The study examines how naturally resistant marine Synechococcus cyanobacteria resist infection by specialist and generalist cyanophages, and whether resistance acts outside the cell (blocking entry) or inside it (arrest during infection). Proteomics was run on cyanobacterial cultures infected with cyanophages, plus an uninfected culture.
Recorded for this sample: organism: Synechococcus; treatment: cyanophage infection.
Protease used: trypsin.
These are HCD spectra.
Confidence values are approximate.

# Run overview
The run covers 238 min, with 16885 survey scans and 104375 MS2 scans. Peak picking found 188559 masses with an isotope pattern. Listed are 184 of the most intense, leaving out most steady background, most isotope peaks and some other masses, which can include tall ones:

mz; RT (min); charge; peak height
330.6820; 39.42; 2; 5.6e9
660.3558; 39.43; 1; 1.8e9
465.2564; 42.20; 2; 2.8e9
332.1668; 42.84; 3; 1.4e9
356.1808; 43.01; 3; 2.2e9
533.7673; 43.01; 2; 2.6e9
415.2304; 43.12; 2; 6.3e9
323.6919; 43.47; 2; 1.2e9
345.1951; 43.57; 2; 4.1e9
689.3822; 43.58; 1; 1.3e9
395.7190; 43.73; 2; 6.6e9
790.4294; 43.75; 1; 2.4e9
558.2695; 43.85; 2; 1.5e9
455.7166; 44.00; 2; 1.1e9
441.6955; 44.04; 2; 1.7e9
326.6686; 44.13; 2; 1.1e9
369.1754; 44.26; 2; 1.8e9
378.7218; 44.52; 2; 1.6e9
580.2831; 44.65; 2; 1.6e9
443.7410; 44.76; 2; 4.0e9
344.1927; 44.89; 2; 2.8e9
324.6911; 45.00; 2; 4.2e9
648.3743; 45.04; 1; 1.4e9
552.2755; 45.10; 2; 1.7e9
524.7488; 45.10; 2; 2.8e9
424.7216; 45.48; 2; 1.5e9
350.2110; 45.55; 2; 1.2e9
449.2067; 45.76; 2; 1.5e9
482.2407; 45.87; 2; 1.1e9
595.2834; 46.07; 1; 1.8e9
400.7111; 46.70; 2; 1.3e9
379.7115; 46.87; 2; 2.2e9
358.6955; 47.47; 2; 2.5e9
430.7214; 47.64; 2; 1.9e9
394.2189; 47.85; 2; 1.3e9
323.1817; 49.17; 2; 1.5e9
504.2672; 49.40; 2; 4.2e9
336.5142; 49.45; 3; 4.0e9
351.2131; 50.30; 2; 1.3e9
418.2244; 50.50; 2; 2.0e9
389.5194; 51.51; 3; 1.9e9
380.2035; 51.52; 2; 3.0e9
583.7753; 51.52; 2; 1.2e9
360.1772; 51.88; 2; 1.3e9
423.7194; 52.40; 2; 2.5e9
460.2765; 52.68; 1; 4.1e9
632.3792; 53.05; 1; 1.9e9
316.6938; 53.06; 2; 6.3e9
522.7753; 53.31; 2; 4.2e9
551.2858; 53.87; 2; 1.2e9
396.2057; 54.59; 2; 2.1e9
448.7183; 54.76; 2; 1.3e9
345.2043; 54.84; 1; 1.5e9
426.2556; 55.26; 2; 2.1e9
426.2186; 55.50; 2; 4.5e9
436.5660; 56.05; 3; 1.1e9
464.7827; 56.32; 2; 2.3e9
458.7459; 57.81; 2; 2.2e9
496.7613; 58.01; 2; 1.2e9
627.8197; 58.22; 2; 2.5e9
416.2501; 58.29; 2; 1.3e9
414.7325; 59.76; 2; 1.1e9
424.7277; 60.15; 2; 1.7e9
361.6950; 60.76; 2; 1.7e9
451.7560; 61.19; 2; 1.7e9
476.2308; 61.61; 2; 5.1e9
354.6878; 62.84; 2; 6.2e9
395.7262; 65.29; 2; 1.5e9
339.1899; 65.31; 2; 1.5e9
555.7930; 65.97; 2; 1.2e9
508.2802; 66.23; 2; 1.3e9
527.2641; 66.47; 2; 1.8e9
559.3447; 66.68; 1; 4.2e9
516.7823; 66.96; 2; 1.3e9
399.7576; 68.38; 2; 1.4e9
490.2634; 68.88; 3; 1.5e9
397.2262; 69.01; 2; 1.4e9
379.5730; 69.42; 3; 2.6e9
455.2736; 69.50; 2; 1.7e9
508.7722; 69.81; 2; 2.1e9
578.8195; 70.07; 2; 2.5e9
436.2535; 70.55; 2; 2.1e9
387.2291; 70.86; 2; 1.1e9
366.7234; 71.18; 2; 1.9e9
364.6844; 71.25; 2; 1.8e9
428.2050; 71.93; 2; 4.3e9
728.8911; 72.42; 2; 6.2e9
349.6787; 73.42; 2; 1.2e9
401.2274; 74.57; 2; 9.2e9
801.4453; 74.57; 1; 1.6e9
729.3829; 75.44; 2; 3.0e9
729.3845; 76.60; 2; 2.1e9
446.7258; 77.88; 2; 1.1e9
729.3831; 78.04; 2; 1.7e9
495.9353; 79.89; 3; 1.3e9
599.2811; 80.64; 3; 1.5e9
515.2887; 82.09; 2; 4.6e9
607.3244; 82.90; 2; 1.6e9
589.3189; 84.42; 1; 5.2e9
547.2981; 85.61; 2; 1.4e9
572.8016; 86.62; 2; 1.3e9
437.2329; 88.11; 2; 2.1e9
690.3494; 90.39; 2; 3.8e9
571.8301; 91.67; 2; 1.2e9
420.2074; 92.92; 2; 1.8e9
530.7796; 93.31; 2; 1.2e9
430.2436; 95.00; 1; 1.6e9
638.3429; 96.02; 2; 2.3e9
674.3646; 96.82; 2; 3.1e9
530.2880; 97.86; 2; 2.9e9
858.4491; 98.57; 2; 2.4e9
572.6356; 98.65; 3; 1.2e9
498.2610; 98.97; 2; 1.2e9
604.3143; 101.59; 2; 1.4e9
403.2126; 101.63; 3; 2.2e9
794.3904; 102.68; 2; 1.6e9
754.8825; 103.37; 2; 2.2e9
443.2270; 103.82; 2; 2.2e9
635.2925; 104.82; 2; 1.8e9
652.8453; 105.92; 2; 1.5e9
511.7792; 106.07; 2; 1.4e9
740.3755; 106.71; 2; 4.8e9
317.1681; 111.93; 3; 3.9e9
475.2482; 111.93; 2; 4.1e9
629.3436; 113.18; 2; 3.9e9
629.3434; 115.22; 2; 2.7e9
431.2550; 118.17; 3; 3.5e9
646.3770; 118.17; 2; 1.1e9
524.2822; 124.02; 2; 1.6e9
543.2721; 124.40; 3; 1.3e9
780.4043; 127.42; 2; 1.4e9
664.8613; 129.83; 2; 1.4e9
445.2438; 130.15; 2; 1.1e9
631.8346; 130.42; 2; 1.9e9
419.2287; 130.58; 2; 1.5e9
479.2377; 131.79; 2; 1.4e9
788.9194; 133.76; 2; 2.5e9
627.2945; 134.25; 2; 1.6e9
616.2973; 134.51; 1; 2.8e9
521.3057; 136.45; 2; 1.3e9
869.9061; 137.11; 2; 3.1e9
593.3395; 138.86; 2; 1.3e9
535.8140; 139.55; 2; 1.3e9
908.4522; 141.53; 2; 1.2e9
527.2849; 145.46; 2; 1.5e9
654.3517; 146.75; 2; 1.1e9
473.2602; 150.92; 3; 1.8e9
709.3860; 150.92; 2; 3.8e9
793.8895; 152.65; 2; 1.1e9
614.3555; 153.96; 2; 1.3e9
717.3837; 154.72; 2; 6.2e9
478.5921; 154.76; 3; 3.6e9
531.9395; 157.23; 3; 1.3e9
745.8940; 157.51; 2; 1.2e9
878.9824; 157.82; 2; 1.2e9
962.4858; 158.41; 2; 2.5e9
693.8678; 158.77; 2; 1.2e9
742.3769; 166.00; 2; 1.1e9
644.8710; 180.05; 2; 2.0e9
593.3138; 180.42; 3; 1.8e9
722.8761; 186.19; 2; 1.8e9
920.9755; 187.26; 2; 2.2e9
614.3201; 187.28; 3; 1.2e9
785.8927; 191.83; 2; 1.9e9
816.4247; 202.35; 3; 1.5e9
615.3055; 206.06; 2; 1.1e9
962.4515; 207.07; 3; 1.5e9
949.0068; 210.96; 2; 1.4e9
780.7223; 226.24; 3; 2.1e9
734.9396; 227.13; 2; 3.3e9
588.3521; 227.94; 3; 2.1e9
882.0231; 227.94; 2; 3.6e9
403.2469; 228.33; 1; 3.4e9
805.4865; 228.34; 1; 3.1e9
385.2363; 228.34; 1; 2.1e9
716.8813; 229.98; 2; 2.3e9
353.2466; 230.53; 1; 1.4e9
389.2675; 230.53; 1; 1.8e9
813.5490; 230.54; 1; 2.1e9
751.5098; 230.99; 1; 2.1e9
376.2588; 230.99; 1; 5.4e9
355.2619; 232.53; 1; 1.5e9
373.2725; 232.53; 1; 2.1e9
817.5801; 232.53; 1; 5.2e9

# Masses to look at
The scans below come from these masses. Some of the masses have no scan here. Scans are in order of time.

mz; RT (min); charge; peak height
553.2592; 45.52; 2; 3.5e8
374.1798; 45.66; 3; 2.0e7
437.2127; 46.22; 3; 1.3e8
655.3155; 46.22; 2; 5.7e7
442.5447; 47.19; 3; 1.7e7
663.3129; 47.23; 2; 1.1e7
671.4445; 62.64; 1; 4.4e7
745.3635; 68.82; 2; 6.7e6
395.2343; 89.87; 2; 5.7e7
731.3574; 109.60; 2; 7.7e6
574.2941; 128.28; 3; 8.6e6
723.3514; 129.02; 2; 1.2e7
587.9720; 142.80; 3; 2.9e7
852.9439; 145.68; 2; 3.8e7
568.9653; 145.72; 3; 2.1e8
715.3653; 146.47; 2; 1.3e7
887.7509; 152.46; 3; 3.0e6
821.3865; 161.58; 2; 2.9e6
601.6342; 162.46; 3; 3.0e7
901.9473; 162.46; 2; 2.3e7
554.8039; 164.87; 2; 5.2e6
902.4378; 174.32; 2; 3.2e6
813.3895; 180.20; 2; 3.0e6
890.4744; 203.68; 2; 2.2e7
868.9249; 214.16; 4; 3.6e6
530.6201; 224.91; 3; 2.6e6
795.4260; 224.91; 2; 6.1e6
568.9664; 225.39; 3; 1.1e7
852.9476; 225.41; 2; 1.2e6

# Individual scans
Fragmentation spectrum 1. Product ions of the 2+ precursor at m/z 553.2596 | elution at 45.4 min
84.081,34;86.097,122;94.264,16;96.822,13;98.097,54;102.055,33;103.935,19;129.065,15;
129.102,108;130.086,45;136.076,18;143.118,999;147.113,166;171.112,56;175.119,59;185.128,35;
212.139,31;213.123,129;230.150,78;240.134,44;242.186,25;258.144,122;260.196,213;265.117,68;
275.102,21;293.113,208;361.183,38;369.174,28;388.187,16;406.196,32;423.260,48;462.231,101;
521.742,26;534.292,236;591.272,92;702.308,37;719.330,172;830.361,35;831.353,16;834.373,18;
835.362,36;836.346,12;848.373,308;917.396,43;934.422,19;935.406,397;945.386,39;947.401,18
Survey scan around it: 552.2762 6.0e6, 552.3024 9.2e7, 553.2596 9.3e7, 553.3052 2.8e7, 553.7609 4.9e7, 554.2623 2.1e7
Candidate peptides:
  (cam)-LSEQETGER (moderate, 70%)
  another sequence or form (very weak, 30%)
Peaks accounted for: y1+ at 175.119 | y3+ at 361.183 | y4+ at 462.231 | y5+ at 591.272 | y6+ at 719.330 | y7+ at 848.373 | y8+ at 935.406 | b1+ at 171.112 | b2+ at 258.144 | y6-NH3+ at 702.308 | y7-H2O+ at 830.361 | y7-NH3+ at 831.353 | y8-H2O+ at 917.396 | b2-H2O+ at 240.134 | b3-H2O+ at 369.174 | a1+ at 143.118 | a2+ at 230.150 | imm L/I at 86.097 | imm E at 102.055

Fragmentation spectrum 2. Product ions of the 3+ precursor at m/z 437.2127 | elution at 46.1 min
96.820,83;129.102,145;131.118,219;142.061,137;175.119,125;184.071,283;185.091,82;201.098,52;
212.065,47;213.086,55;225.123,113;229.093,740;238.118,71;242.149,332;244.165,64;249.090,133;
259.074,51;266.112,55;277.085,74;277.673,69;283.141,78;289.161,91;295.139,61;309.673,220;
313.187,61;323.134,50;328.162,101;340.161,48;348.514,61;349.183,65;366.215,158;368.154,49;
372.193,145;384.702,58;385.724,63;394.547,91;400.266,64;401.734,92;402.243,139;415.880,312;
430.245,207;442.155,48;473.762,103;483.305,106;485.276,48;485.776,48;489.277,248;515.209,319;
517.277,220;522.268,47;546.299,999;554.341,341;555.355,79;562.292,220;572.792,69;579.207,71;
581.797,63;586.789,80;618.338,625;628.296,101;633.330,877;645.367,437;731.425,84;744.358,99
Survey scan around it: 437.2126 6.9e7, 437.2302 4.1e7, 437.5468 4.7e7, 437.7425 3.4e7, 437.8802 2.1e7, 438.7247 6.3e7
Candidate peptides:
  M(ox)ESSGAIAM(ox)RPK (very strong, 99%)
Peaks accounted for: y2+ at 244.165 | y3+ at 400.266 | y5+ at 618.338 | y5++ at 309.673 | y6+ at 731.425 | y6++ at 366.215 | y7++ at 401.734 | y8++ at 430.245 | y9++ at 473.762 | y10++ at 517.277 | y11++ at 581.797 | b2+ at 277.085 | b6+ at 579.207 | y1-H2O+ at 129.102 | y4-CH4SO+ at 483.305 | y5-CH4SO+ at 554.341 | y5-CH4SO++ at 277.673 | y10-CH4SO++ at 485.276 | y11-H2O++ at 572.792 | b2-CH4SO+ at 213.086 | b2-H2O+ at 259.074 | b6-CH4SO+ at 515.209 | b7-CH4SO+ at 628.296 | a2+ at 249.090 | p-CH4SO+++ at 415.880 | internal-GAI at 242.149 | internal-GAIA at 313.187 | y10-CH4SO++ isotope at 485.776

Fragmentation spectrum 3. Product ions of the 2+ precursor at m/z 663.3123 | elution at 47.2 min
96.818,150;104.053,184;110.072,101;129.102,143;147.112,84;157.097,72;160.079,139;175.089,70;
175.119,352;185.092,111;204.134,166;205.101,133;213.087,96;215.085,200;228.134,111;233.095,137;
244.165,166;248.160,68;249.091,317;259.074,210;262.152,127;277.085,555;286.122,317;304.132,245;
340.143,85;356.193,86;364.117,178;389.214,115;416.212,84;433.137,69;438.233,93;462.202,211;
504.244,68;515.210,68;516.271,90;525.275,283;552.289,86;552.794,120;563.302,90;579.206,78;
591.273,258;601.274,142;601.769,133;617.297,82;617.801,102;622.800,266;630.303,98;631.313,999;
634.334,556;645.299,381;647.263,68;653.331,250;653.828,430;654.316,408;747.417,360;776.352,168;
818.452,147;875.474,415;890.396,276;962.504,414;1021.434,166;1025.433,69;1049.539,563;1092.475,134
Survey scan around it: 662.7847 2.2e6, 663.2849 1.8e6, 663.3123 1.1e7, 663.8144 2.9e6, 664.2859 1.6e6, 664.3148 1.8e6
Compared with scan 2, the neutral mass is about 15.99 Da heavier. Shared peaks include scan 2's b2+, b6+ and y2+. Moved by the same mass, divided by the ion's charge: scan 2's y5+ to 634.334, y6+ to 747.417, y10++ to 525.275.
Candidate peptides:
  M(ox)ESSGAIAM(diox)RPK (strong, 85%)
  another sequence or form (very weak, 15%)
Peaks accounted for: y1+ at 147.112 | y2+ at 244.165 | y4+ at 563.302 | y5+ at 634.334 | y6+ at 747.417 | y7+ at 818.452 | y8+ at 875.474 | y9+ at 962.504 | y10+ at 1049.539 | y10++ at 525.275 | b2+ at 277.085 | b3+ at 364.117 | b6+ at 579.206 | y1-H2O+ at 129.102 | y10-H2O++ at 516.271 | b2-CH4SO+ at 213.087 | b2-H2O+ at 259.074 | b4-H2O+ at 433.137 | b6-CH4SO+ at 515.210 | a2+ at 249.091 | p-CH4SO++ at 631.313 | imm M at 104.053

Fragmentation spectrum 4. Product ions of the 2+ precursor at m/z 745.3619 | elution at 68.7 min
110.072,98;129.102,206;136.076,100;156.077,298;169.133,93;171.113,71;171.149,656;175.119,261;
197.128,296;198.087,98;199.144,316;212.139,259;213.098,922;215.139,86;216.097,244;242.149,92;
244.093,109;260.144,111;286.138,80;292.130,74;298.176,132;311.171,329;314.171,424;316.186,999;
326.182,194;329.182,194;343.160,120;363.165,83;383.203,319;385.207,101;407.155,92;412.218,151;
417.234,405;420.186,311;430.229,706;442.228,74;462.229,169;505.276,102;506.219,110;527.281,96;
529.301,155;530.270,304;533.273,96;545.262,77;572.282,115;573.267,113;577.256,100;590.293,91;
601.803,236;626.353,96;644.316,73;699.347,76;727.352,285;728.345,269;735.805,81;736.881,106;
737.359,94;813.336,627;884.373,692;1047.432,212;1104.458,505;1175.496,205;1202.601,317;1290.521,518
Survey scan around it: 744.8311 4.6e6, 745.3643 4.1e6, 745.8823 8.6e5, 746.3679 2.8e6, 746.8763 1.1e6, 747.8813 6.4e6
Candidate peptides: no reliable match

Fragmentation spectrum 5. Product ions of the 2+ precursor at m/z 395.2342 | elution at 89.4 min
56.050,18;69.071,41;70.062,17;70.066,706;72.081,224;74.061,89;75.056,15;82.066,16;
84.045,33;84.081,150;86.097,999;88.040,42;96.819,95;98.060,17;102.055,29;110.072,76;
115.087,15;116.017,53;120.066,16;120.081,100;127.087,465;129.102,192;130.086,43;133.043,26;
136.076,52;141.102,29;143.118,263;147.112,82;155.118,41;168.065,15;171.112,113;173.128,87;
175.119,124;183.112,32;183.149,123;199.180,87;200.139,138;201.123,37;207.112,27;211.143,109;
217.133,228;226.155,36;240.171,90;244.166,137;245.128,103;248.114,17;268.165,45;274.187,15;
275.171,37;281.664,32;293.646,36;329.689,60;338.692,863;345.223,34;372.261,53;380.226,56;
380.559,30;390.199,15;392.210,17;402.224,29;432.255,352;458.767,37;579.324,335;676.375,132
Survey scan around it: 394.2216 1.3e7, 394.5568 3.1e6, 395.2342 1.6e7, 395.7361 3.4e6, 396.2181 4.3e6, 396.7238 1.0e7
Candidate peptides:
  IPFSAVR (very strong, 99%)
Peaks accounted for: y1+ at 175.119 | y2+ at 274.187 | y3+ at 345.223 | y4+ at 432.255 | y5+ at 579.324 | y6+ at 676.375 | y6++ at 338.692 | b2+ at 211.143 | y6-H2O++ at 329.689 | a2+ at 183.149 | internal-AV-CO at 143.118 | internal-AV at 171.112 | internal-PF-CO at 217.133 | internal-PF at 245.128 | imm P at 70.066 | imm V at 72.081 | imm L/I at 86.097 | imm F at 120.081

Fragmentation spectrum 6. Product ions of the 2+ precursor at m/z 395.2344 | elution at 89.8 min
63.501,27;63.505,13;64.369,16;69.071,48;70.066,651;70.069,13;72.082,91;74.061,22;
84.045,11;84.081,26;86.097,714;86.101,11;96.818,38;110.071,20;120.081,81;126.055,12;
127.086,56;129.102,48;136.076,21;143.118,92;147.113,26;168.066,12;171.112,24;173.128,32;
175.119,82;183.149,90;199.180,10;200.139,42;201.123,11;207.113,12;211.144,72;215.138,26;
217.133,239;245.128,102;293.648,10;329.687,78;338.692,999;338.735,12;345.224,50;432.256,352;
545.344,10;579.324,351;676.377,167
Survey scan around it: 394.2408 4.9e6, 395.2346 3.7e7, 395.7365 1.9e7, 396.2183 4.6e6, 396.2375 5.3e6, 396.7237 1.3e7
The same precursor as scan 5 and at about the same time. Recurring here: that scan's b2+, y1+, y3+, y4+, y5+, y6+ and y6++.
Candidate peptides:
  IPFSAVR (very strong, 99%)
Peaks accounted for: y1+ at 175.119 | y3+ at 345.224 | y4+ at 432.256 | y5+ at 579.324 | y6+ at 676.377 | y6++ at 338.692 | b2+ at 211.144 | y6-H2O++ at 329.687 | a2+ at 183.149 | internal-AV-CO at 143.118 | internal-AV at 171.112 | internal-PF-CO at 217.133 | internal-PF at 245.128 | imm P at 70.066 | imm V at 72.082 | imm L/I at 86.097 | imm F at 120.081

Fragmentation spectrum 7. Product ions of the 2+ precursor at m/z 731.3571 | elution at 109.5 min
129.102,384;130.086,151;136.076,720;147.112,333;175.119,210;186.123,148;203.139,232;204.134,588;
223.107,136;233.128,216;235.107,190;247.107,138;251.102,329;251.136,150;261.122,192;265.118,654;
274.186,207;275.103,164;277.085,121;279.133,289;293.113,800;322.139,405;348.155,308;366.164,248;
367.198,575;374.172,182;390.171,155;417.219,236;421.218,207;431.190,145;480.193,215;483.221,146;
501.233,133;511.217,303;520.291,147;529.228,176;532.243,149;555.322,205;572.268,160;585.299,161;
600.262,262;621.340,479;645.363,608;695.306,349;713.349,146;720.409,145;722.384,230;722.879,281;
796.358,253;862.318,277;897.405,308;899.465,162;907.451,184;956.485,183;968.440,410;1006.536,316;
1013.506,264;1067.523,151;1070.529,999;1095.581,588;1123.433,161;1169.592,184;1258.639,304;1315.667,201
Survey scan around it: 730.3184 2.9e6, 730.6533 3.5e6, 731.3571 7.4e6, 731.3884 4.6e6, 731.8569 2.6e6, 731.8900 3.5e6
Candidate peptides:
  EYVGGGYVTVM(diox)VR (strong, 85%)
  another sequence or form (very weak, 15%)
Peaks accounted for: y1+ at 175.119 | y2+ at 274.186 | y7+ at 899.465 | y8+ at 956.485 | y9+ at 1013.506 | y10+ at 1070.529 | y11+ at 1169.592 | y11++ at 585.299 | b2+ at 293.113 | b2-H2O+ at 275.103 | b3-H2O+ at 374.172 | b4-H2O+ at 431.190 | a2+ at 265.118 | imm Y at 136.076

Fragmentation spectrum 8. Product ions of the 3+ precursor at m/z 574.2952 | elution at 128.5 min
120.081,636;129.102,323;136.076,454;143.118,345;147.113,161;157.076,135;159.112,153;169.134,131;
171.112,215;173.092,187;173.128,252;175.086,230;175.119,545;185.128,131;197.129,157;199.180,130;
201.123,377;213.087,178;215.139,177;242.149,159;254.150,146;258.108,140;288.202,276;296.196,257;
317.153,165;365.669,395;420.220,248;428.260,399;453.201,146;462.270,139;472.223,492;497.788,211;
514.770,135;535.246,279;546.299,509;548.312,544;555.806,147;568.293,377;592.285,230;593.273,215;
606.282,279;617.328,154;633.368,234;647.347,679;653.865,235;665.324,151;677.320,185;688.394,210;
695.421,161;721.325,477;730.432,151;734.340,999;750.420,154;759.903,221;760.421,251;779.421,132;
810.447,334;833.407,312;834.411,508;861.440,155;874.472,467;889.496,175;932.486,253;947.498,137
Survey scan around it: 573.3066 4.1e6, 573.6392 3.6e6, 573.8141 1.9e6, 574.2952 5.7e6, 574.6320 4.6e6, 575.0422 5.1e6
Candidate peptides:
  W(ox)PDPVHVNITGGGVTR (moderate, 70%)
  another sequence or form (very weak, 30%)
Peaks accounted for: y1+ at 175.119 | y6+ at 546.299 | y7+ at 647.347 | y9+ at 874.472 | y11++ at 555.806 | y13++ at 653.865 | y15++ at 759.903 | b5-H2O+ at 593.273 | b6-H2O++ at 365.669 | b8-H2O++ at 472.223 | a1+ at 175.086 | p-H2O+++ at 568.293

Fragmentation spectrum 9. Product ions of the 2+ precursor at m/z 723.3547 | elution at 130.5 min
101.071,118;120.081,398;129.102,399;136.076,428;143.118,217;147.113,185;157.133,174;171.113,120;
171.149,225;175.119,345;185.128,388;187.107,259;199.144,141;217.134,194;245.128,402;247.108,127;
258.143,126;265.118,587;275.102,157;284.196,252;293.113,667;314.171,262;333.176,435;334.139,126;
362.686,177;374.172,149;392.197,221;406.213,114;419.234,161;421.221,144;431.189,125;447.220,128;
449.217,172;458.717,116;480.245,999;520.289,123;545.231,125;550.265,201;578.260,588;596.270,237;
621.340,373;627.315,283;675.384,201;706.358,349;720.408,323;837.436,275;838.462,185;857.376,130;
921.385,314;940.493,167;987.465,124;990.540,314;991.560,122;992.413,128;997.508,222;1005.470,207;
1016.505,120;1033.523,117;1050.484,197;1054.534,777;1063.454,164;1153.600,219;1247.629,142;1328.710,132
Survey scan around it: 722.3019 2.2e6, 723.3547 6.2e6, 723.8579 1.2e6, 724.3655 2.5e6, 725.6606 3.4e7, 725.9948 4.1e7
Against scan 7, the neutral mass is about 16.00 Da lighter. The peaks in common include scan 7's b2+ and y1+. Moved by the same mass: that scan's y8+ to 940.493, y9+ to 997.508, y10+ to 1054.534, y11+ to 1153.600.
Candidate peptides:
  EYVGGGYVTVM(ox)VR (very strong, 99%)
Peaks accounted for: y1+ at 175.119 | y3+ at 421.221 | y4+ at 520.289 | y5+ at 621.340 | y6+ at 720.408 | y8+ at 940.493 | y9+ at 997.508 | y10+ at 1054.534 | y11+ at 1153.600 | b2+ at 293.113 | y10-CH4SO+ at 990.540 | b2-H2O+ at 275.102 | b3-H2O+ at 374.172 | b4-H2O+ at 431.189 | b6-H2O+ at 545.231 | a2+ at 265.118 | imm Y at 136.076

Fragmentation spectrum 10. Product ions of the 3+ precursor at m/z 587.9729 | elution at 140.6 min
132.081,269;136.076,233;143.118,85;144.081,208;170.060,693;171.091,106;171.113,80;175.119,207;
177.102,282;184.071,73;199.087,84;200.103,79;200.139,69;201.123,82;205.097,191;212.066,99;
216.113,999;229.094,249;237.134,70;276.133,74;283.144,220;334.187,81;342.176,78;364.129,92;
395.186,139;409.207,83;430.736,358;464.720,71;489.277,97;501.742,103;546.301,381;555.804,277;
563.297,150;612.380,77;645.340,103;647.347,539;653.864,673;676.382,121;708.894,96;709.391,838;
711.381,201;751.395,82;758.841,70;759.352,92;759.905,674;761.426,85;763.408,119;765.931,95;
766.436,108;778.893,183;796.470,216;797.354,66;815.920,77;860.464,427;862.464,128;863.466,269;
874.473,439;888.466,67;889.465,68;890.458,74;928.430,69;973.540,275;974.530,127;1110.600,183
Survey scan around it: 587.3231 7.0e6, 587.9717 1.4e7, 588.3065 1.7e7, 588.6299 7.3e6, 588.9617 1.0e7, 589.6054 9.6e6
Candidate peptides:
  (cam)-WPDPVHVNITGGGVTR (moderate, 80%)
  another sequence or form (very weak, 20%)
Peaks accounted for: y1+ at 175.119 | y5+ at 489.277 | y6+ at 546.301 | y7+ at 647.347 | y9+ at 874.473 | y10+ at 973.540 | y11+ at 1110.600 | y11++ at 555.804 | y13++ at 653.864 | y14++ at 711.381 | y15++ at 759.905 | b6++ at 395.186 | b8++ at 501.742 | y15-NH3++ at 751.395 | a1+ at 216.113 | internal-VT at 201.123 | internal-VH at 237.134 | internal-PVH at 334.187 | internal-PDPV at 409.207

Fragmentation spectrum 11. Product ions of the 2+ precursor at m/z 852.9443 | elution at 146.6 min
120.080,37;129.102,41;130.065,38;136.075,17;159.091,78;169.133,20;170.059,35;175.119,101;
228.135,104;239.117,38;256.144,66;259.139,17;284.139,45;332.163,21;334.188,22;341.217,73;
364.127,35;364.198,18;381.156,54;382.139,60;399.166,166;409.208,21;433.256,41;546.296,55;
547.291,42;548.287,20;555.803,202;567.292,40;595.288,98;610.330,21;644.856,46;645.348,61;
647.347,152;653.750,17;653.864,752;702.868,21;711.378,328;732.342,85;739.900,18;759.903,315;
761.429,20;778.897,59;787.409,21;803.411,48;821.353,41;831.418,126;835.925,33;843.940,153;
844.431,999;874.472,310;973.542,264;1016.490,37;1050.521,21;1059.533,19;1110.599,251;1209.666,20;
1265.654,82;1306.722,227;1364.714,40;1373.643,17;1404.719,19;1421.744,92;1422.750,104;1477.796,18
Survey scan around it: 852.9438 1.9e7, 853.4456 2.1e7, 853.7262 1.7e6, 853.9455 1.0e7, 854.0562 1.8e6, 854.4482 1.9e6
Candidate peptides:
  WPDPVHVNITGGGVTR (very strong, 99%)
Peaks accounted for: y1+ at 175.119 | y6+ at 546.296 | y7+ at 647.347 | y9+ at 874.472 | y10+ at 973.542 | y11+ at 1110.599 | y11++ at 555.803 | y12+ at 1209.666 | y13+ at 1306.722 | y13++ at 653.864 | y14+ at 1421.744 | y14++ at 711.378 | y15++ at 759.903 | b2+ at 284.139 | b3+ at 399.166 | b5+ at 595.288 | b6+ at 732.342 | b7+ at 831.418 | y2-NH3+ at 259.139 | y11-NH3++ at 547.291 | y13-H2O++ at 644.856 | y13-NH3++ at 645.348 | y14-NH3+ at 1404.719 | y14-NH3++ at 702.868 | b3-H2O+ at 381.156 | a2+ at 256.144 | a5+ at 567.292 | p-H2O++ at 843.940 | p-NH3++ at 844.431 | internal-NI at 228.135 | internal-PVH at 334.188 | internal-PDPV at 409.208 | internal-PVHV at 433.256 | imm W at 159.091 | y14+ isotope at 1422.750

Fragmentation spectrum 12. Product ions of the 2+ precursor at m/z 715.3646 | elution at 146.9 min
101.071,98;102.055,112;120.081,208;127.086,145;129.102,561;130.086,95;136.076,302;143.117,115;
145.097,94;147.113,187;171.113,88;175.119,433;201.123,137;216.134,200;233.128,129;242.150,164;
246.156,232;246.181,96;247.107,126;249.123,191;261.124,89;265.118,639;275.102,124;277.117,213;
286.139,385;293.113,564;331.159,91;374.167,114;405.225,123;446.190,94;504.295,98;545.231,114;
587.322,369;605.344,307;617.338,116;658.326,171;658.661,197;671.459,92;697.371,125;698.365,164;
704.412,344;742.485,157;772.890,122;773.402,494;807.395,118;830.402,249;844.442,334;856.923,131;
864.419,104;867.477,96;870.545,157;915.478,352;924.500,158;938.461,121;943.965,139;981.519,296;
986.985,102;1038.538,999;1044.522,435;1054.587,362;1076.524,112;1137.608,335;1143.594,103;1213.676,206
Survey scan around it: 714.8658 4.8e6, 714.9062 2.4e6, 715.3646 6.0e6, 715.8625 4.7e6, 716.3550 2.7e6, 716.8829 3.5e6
Relative to scan 9, this peptide measures about 15.98 Da lighter. Recurring here: that scan's b2+ and y1+. Moved by the same mass: that scan's y6+ to 704.412, y8+ to 924.500, y9+ to 981.519, y10+ to 1038.538, y11+ to 1137.608.
Candidate peptides:
  EYVGGGYVTVMVR (strong, 90%)
Peaks accounted for: y1+ at 175.119 | y3+ at 405.225 | y4+ at 504.295 | y5+ at 605.344 | y6+ at 704.412 | y7+ at 867.477 | y8+ at 924.500 | y9+ at 981.519 | y10+ at 1038.538 | y11+ at 1137.608 | b2+ at 293.113 | b2-H2O+ at 275.102 | b3-H2O+ at 374.167 | b6-H2O+ at 545.231 | a1+ at 102.055 | a2+ at 265.118 | imm Y at 136.076
Probable second peptide in the scan: SKDDLQAAIQLVK, 2+, precursor 714.91. Ions: y1+ at 147.113 | b2+ at 216.134 | y2+ at 246.181 | b3+ at 331.159 | b4+ at 446.190 | y7+ at 742.485 | y8+ at 870.545 | y11+ at 1213.676

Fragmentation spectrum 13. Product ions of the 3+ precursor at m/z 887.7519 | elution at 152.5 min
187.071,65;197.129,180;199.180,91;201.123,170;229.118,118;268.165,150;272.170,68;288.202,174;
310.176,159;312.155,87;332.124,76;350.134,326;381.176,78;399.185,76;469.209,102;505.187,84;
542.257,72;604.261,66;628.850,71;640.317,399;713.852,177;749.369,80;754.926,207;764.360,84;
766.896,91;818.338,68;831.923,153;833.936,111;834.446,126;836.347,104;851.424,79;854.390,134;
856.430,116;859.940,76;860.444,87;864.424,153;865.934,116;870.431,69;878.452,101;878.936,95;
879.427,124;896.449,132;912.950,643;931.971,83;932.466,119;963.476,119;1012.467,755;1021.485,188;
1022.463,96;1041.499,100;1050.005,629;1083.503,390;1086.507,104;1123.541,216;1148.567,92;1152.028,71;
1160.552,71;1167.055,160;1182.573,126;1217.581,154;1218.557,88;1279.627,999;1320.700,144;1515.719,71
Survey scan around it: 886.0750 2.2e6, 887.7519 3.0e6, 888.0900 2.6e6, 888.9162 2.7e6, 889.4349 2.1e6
Candidate peptides:
  VPYEDMTPPPIEMPARPEQGDYK picked at isotope +1 (strong, 90%)
Peaks accounted for: y2+ at 310.176 | y15++ at 864.424 | y17++ at 963.476 | y19++ at 1086.507 | y22+++ at 854.390 | b2+ at 197.129 | b5+ at 604.261 | b7+ at 836.347 | y13-H2O+ at 1515.719 | b7-H2O+ at 818.338

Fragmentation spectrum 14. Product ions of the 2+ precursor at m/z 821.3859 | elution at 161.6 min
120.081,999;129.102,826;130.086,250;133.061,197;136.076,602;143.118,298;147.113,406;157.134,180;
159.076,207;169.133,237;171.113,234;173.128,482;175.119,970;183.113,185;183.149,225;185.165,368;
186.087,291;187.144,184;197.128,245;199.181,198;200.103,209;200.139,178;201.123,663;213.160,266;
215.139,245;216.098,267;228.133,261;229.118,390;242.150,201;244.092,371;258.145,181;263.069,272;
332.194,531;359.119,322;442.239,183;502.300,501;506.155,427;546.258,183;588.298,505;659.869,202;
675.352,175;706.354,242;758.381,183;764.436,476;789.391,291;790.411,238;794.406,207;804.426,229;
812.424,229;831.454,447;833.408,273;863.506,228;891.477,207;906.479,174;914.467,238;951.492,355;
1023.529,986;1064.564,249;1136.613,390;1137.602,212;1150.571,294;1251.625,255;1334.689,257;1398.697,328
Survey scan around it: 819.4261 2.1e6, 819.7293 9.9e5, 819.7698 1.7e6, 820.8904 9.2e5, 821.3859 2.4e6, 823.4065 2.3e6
Candidate peptides:
  DQDM(ox)IC(cam)VYVAVGQK (very strong, 99%)
Peaks accounted for: y1+ at 147.113 | y3+ at 332.194 | y5+ at 502.300 | y7+ at 764.436 | y8+ at 863.506 | y9+ at 1023.529 | y10+ at 1136.613 | b2+ at 244.092 | b3+ at 359.119 | b4+ at 506.155 | y1-H2O+ at 129.102 | y1-NH3+ at 130.086 | y2-NH3+ at 258.145 | a2+ at 216.098 | internal-AVG at 228.133 | imm Y at 136.076

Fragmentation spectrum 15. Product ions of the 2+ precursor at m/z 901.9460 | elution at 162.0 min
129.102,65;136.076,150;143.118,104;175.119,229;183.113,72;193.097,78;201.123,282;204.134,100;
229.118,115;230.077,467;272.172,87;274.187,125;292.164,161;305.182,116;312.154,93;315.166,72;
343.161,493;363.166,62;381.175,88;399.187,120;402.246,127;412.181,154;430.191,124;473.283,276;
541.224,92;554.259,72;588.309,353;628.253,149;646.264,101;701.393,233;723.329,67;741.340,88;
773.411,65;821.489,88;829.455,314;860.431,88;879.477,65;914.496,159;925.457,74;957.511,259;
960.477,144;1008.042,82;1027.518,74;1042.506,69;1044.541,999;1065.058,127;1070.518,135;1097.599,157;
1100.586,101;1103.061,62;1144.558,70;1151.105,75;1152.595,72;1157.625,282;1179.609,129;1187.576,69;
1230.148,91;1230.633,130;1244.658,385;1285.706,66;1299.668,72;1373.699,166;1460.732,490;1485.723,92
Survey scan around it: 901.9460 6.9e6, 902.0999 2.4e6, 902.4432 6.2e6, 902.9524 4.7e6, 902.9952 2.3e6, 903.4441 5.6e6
Candidate peptides:
  NDISESISQQIDAQVR (very strong, 99%)
Peaks accounted for: y1+ at 175.119 | y2+ at 274.187 | y3+ at 402.246 | y4+ at 473.283 | y5+ at 588.309 | y6+ at 701.393 | y7+ at 829.455 | y8+ at 957.511 | y9+ at 1044.541 | y10+ at 1157.625 | y11+ at 1244.658 | y12+ at 1373.699 | y13+ at 1460.732 | b2+ at 230.077 | b3+ at 343.161 | b4+ at 430.191 | b6+ at 646.264 | y9-NH3+ at 1027.518 | b4-H2O+ at 412.181 | b5-H2O+ at 541.224 | b6-H2O+ at 628.253 | b7-H2O+ at 741.340 | a3+ at 315.166 | internal-IS-H2O at 183.113 | internal-IS at 201.123 | internal-DI at 229.118

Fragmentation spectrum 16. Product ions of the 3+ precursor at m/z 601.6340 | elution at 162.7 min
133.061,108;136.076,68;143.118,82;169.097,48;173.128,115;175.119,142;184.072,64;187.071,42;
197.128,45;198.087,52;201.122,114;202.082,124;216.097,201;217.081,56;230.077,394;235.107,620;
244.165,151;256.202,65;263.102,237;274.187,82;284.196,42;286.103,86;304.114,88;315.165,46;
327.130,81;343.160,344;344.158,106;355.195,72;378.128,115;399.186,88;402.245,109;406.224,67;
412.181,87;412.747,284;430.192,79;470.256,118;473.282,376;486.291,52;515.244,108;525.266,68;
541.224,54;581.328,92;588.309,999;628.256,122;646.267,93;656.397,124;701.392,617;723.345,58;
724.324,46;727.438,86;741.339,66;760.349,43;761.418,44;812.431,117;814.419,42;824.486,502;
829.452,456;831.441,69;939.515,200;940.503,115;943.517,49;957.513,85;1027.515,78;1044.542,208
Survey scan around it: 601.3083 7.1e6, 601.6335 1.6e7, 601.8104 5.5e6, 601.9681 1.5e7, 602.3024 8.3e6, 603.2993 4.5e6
The same neutral mass as scan 15, at another charge. The peaks in common include that scan's y2+, y3+, y4+, y5+, y6+, y7+, y8+ and y9+.
Candidate peptides:
  NDISESISQQIDAQVR (very strong, 99%)
Peaks accounted for: y1+ at 175.119 | y2+ at 274.187 | y3+ at 402.245 | y4+ at 473.282 | y5+ at 588.309 | y6+ at 701.392 | y7+ at 829.452 | y8+ at 957.513 | y9+ at 1044.542 | b2+ at 230.077 | b3+ at 343.160 | b4+ at 430.192 | b6+ at 646.267 | y7-NH3+ at 812.431 | y7-H2O++ at 406.224 | y8-H2O++ at 470.256 | y9-NH3+ at 1027.515 | b4-H2O+ at 412.181 | b5-H2O+ at 541.224 | b6-H2O+ at 628.256 | b7-H2O+ at 741.339 | a2+ at 202.082 | a3+ at 315.165 | internal-IS-CO at 173.128 | internal-DA at 187.071 | internal-SQ-H2O at 198.087 | internal-IS at 201.122 | internal-SQ at 216.097 | internal-SE at 217.081 | internal-SES-H2O at 286.103 | internal-SES at 304.114 | internal-SQQ at 344.158

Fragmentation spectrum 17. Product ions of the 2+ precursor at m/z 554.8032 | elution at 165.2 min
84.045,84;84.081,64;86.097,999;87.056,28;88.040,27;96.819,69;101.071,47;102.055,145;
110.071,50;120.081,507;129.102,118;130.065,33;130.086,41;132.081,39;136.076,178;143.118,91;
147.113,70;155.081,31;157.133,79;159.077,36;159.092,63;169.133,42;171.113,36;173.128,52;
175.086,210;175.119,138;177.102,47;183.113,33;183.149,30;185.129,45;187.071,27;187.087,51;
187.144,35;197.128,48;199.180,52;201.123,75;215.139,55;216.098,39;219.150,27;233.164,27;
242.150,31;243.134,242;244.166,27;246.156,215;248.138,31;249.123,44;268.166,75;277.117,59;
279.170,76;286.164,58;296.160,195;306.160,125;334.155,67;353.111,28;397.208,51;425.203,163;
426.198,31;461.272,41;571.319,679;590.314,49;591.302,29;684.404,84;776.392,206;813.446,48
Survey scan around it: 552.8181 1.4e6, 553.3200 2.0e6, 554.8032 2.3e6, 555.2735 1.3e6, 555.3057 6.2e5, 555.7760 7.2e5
Candidate peptides:
  (pyro)-QALEIPLDAR (very strong, 98%)
Peaks accounted for: y1+ at 175.119 | y2+ at 246.156 | y5+ at 571.319 | y5++ at 286.164 | y6+ at 684.404 | y7+ at 813.446 | b3+ at 296.160 | b4+ at 425.203 | a1+ at 84.045 | a2+ at 155.081 | a3+ at 268.166 | a4+ at 397.208 | internal-AL-CO at 157.133 | internal-DA-CO at 159.077 | internal-AL at 185.129 | internal-DA at 187.071 | internal-LE-CO at 215.139 | internal-LE at 243.134 | imm L/I at 86.097 | imm D at 88.040 | imm Q at 101.071 | imm E at 102.055

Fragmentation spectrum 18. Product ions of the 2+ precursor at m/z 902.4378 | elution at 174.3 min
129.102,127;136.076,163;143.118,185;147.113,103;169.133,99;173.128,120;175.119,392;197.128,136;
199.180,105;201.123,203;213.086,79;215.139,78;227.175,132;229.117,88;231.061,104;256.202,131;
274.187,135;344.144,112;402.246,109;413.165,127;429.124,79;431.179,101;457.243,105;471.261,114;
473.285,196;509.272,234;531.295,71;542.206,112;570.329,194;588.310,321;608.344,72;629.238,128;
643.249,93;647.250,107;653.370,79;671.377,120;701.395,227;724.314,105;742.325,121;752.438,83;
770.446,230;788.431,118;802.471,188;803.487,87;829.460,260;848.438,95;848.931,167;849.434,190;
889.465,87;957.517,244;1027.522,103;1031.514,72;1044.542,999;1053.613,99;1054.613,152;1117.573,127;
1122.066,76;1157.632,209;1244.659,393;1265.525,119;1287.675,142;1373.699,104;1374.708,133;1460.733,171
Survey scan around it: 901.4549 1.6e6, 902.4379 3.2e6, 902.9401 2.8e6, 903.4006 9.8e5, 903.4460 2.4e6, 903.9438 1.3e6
Against scan 16, the neutral mass is about 0.98 Da heavier. The peaks in common include scan 16's y2+, y3+, y4+, y5+, y6+, y7+, y8+ and y9+. Shifted by that mass: scan 16's b2+ to 231.061, b3+ to 344.144, b4+ to 431.179, b6+ to 647.250.
Candidate peptides:
  N(deam)DISESISQQIDAQVR (very strong, 99%)
Peaks accounted for: y1+ at 175.119 | y2+ at 274.187 | y3+ at 402.246 | y4+ at 473.285 | y5+ at 588.310 | y6+ at 701.395 | y7+ at 829.460 | y8+ at 957.517 | y9+ at 1044.542 | y10+ at 1157.632 | y11+ at 1244.659 | y12+ at 1373.699 | y13+ at 1460.733 | b2+ at 231.061 | b3+ at 344.144 | b4+ at 431.179 | b6+ at 647.250 | y9-NH3+ at 1027.522 | b4-H2O+ at 413.165 | b5-H2O+ at 542.206 | b6-H2O+ at 629.238 | b7-H2O+ at 742.325 | internal-IS-CO at 173.128 | internal-IS at 201.123 | internal-DI at 229.117 | internal-ISQQ at 457.243 | y12+ isotope at 1374.708

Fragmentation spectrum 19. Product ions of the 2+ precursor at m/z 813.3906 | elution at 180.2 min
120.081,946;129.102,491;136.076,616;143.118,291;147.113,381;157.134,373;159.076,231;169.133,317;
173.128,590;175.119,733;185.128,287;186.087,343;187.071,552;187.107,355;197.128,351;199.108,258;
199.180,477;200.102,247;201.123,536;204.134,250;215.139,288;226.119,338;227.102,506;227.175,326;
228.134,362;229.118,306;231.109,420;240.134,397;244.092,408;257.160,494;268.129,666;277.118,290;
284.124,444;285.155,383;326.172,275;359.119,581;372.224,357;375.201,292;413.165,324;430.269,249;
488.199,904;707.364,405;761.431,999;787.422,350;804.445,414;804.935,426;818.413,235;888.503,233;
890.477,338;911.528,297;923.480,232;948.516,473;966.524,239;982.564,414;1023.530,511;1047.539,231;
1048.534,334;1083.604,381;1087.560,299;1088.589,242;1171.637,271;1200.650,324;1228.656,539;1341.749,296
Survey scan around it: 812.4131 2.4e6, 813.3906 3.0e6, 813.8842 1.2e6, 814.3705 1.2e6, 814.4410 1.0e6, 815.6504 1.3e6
Relative to scan 14, this peptide measures about 15.99 Da lighter. Recurring here: scan 14's b2+, b3+, y1+ and y9+.
Candidate peptides:
  DQDMIC(cam)VYVAVGQK (strong, 90%)
Peaks accounted for: y1+ at 147.113 | y9+ at 1023.530 | b2+ at 244.092 | b3+ at 359.119 | y1-H2O+ at 129.102 | y2-H2O+ at 257.160 | imm Y at 136.076

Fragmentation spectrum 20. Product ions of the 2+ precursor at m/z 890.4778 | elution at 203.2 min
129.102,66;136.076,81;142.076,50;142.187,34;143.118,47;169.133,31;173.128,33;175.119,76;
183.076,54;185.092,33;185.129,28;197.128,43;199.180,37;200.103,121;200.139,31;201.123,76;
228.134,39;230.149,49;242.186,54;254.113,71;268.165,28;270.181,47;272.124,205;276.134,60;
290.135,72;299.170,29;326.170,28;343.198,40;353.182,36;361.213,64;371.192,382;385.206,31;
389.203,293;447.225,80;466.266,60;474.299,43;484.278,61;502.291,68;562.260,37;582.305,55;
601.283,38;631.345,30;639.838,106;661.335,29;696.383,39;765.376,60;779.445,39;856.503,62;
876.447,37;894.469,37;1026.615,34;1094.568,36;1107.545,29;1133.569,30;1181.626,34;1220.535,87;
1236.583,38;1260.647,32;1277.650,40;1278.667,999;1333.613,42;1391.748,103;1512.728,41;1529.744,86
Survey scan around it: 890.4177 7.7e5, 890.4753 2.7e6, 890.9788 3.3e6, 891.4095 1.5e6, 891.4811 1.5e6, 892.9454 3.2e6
Candidate peptides:
  STTVIPSSLDTVFASVR (very strong, 99%)
Peaks accounted for: y1+ at 175.119 | y3+ at 361.213 | y7+ at 779.445 | y8+ at 894.469 | y10+ at 1094.568 | y11+ at 1181.626 | y12+ at 1278.667 | y12++ at 639.838 | y13+ at 1391.748 | y13++ at 696.383 | b3+ at 290.135 | b4+ at 389.203 | b5+ at 502.291 | y8-H2O+ at 876.447 | y11-H2O++ at 582.305 | y12-H2O+ at 1260.647 | b3-H2O+ at 272.124 | b4-H2O+ at 371.192 | b5-H2O+ at 484.278 | internal-TV-CO at 173.128 | internal-PS at 185.092 | internal-TV at 201.123 | internal-IPSS at 385.206 | internal-PSSLDT at 601.283
Probable second peptide in the scan: AQFGIEMDFTPVIGC(cam)QDVVDYHK, 3+, precursor 890.42. Ions: b2+ at 200.103 | y4+ at 562.260 | y10+ at 1220.535 | y11+ at 1333.613 | y13+ at 1529.744

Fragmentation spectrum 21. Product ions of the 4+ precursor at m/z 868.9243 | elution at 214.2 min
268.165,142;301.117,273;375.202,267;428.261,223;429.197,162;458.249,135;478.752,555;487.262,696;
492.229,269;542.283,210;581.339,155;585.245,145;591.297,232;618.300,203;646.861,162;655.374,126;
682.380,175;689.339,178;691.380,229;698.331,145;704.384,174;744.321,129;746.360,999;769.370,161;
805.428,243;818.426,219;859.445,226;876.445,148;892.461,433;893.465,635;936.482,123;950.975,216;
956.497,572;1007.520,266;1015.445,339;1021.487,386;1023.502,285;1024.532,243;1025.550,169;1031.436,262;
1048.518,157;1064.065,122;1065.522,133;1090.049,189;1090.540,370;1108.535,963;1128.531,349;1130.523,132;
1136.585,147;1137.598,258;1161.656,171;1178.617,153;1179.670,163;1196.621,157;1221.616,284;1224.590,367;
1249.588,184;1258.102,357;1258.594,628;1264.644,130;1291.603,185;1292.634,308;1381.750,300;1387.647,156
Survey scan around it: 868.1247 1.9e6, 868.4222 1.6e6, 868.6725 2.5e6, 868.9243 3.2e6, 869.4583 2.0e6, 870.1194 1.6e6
Candidate peptides:
  EHQLSSADFIYPLFVHEGTDVEPIGAMPGASR picked at isotope +2 (strong, 90%)
Peaks accounted for: y5+ at 487.262 | y6+ at 618.300 | y7+ at 689.339 | y8+ at 746.360 | y9+ at 859.445 | y10+ at 956.497 | y10++ at 478.752 | y21++ at 1090.540 | b9+ at 1015.445 | b10+ at 1128.531 | b11+ at 1291.603 | b22++ at 1258.102 | b22-NH3++ at 1249.588 | internal-PIG at 268.165 | b22++ isotope at 1258.594

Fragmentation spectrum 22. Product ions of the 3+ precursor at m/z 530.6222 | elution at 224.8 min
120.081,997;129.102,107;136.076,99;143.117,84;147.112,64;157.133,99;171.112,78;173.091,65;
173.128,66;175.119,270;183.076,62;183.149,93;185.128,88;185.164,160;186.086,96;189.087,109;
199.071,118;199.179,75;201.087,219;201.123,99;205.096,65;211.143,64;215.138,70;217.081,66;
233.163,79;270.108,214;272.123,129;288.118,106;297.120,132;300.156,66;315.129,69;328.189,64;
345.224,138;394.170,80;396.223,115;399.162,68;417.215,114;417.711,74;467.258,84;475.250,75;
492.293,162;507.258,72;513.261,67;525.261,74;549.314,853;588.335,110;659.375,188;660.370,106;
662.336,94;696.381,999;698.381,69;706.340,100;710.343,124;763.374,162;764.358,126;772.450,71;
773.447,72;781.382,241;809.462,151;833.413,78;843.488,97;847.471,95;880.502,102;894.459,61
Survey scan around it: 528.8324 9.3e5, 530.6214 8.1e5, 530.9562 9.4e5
Candidate peptides:
  EANPLGQALFGFVAR (strong, 90%)
Peaks accounted for: y1+ at 175.119 | y3+ at 345.224 | y4+ at 492.293 | y5+ at 549.314 | y6+ at 696.381 | y7+ at 809.462 | y8+ at 880.502 | b2+ at 201.087 | b3+ at 315.129 | b5+ at 525.261 | b7+ at 710.343 | b8+ at 781.382 | b9+ at 894.459 | b2-H2O+ at 183.076 | b3-H2O+ at 297.120 | b4-H2O+ at 394.170 | b5-H2O+ at 507.258 | b8-H2O+ at 763.374 | b8-NH3+ at 764.358 | a2+ at 173.091 | internal-LG-CO at 143.117 | internal-AL-CO at 157.133 | internal-LG at 171.112 | internal-PL-CO at 183.149 | internal-AL at 185.128 | internal-AN at 186.086 | internal-FG at 205.096 | internal-PL at 211.143 | internal-ANPL at 396.223 | internal-PLGQA at 467.258 | imm F at 120.081

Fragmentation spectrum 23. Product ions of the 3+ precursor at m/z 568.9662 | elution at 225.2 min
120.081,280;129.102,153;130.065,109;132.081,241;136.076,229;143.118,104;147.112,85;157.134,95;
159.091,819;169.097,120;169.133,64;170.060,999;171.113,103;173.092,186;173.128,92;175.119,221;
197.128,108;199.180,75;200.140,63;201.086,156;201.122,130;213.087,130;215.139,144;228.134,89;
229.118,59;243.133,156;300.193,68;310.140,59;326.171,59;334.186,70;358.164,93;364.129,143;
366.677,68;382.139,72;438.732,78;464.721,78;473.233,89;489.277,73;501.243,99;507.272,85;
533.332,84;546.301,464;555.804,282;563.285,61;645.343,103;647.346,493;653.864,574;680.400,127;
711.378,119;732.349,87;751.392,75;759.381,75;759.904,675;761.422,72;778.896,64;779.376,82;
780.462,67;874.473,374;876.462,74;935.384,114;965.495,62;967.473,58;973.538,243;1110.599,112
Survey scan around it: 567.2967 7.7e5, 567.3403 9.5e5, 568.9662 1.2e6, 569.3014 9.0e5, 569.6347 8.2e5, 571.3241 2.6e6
The same neutral mass as scan 11, at another charge, but 79 min later. Recurring here: scan 11's y7+, y9+, y10+, y11+, y11++, y13++, y14++ and y15++.
Candidate peptides:
  WPDPVHVNITGGGVTR (very strong, 99%)
Peaks accounted for: y1+ at 175.119 | y5+ at 489.277 | y6+ at 546.301 | y7+ at 647.346 | y9+ at 874.473 | y10+ at 973.538 | y11+ at 1110.599 | y11++ at 555.804 | y13++ at 653.864 | y14++ at 711.378 | y15++ at 759.904 | b6+ at 732.349 | b6++ at 366.677 | b8++ at 473.233 | y15-NH3++ at 751.392 | b8-NH3++ at 464.721 | p-NH3+++ at 563.285 | internal-PV-CO at 169.133 | internal-VT-CO at 173.128 | internal-PV at 197.128 | internal-NI-CO at 200.140 | internal-VT at 201.122 | internal-PD at 213.087 | internal-IT at 215.139 | internal-NI at 228.134 | internal-PDP at 310.140 | internal-PVH at 334.186 | imm W at 159.091

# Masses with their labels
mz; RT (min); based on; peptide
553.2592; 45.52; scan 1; (cam)-LSEQETGER (uncertain)
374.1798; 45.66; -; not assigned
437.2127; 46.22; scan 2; M(ox)ESSGAIAM(ox)RPK
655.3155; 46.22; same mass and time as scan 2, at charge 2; M(ox)ESSGAIAM(ox)RPK
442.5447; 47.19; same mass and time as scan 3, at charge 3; M(ox)ESSGAIAM(diox)RPK
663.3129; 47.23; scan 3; M(ox)ESSGAIAM(diox)RPK
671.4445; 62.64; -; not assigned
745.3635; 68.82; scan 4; not assigned
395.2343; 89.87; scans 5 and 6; IPFSAVR
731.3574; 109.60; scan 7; EYVGGGYVTVM(diox)VR
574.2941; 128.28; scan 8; W(ox)PDPVHVNITGGGVTR (uncertain)
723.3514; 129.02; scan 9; EYVGGGYVTVM(ox)VR
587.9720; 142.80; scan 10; (cam)-WPDPVHVNITGGGVTR (uncertain)
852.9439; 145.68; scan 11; WPDPVHVNITGGGVTR
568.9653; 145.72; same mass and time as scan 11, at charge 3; WPDPVHVNITGGGVTR
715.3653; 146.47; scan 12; EYVGGGYVTVMVR
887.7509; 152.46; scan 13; VPYEDMTPPPIEMPARPEQGDYK picked at isotope +1
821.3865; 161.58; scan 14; DQDM(ox)IC(cam)VYVAVGQK
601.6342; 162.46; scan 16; NDISESISQQIDAQVR
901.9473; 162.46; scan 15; NDISESISQQIDAQVR
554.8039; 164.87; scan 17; (pyro)-QALEIPLDAR
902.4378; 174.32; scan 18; N(deam)DISESISQQIDAQVR
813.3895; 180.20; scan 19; DQDMIC(cam)VYVAVGQK
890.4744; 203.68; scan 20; STTVIPSSLDTVFASVR
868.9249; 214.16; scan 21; EHQLSSADFIYPLFVHEGTDVEPIGAMPGASR picked at isotope +2
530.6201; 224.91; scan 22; EANPLGQALFGFVAR
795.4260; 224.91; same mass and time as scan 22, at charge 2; EANPLGQALFGFVAR
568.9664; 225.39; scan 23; WPDPVHVNITGGGVTR
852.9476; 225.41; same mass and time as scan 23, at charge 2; WPDPVHVNITGGGVTR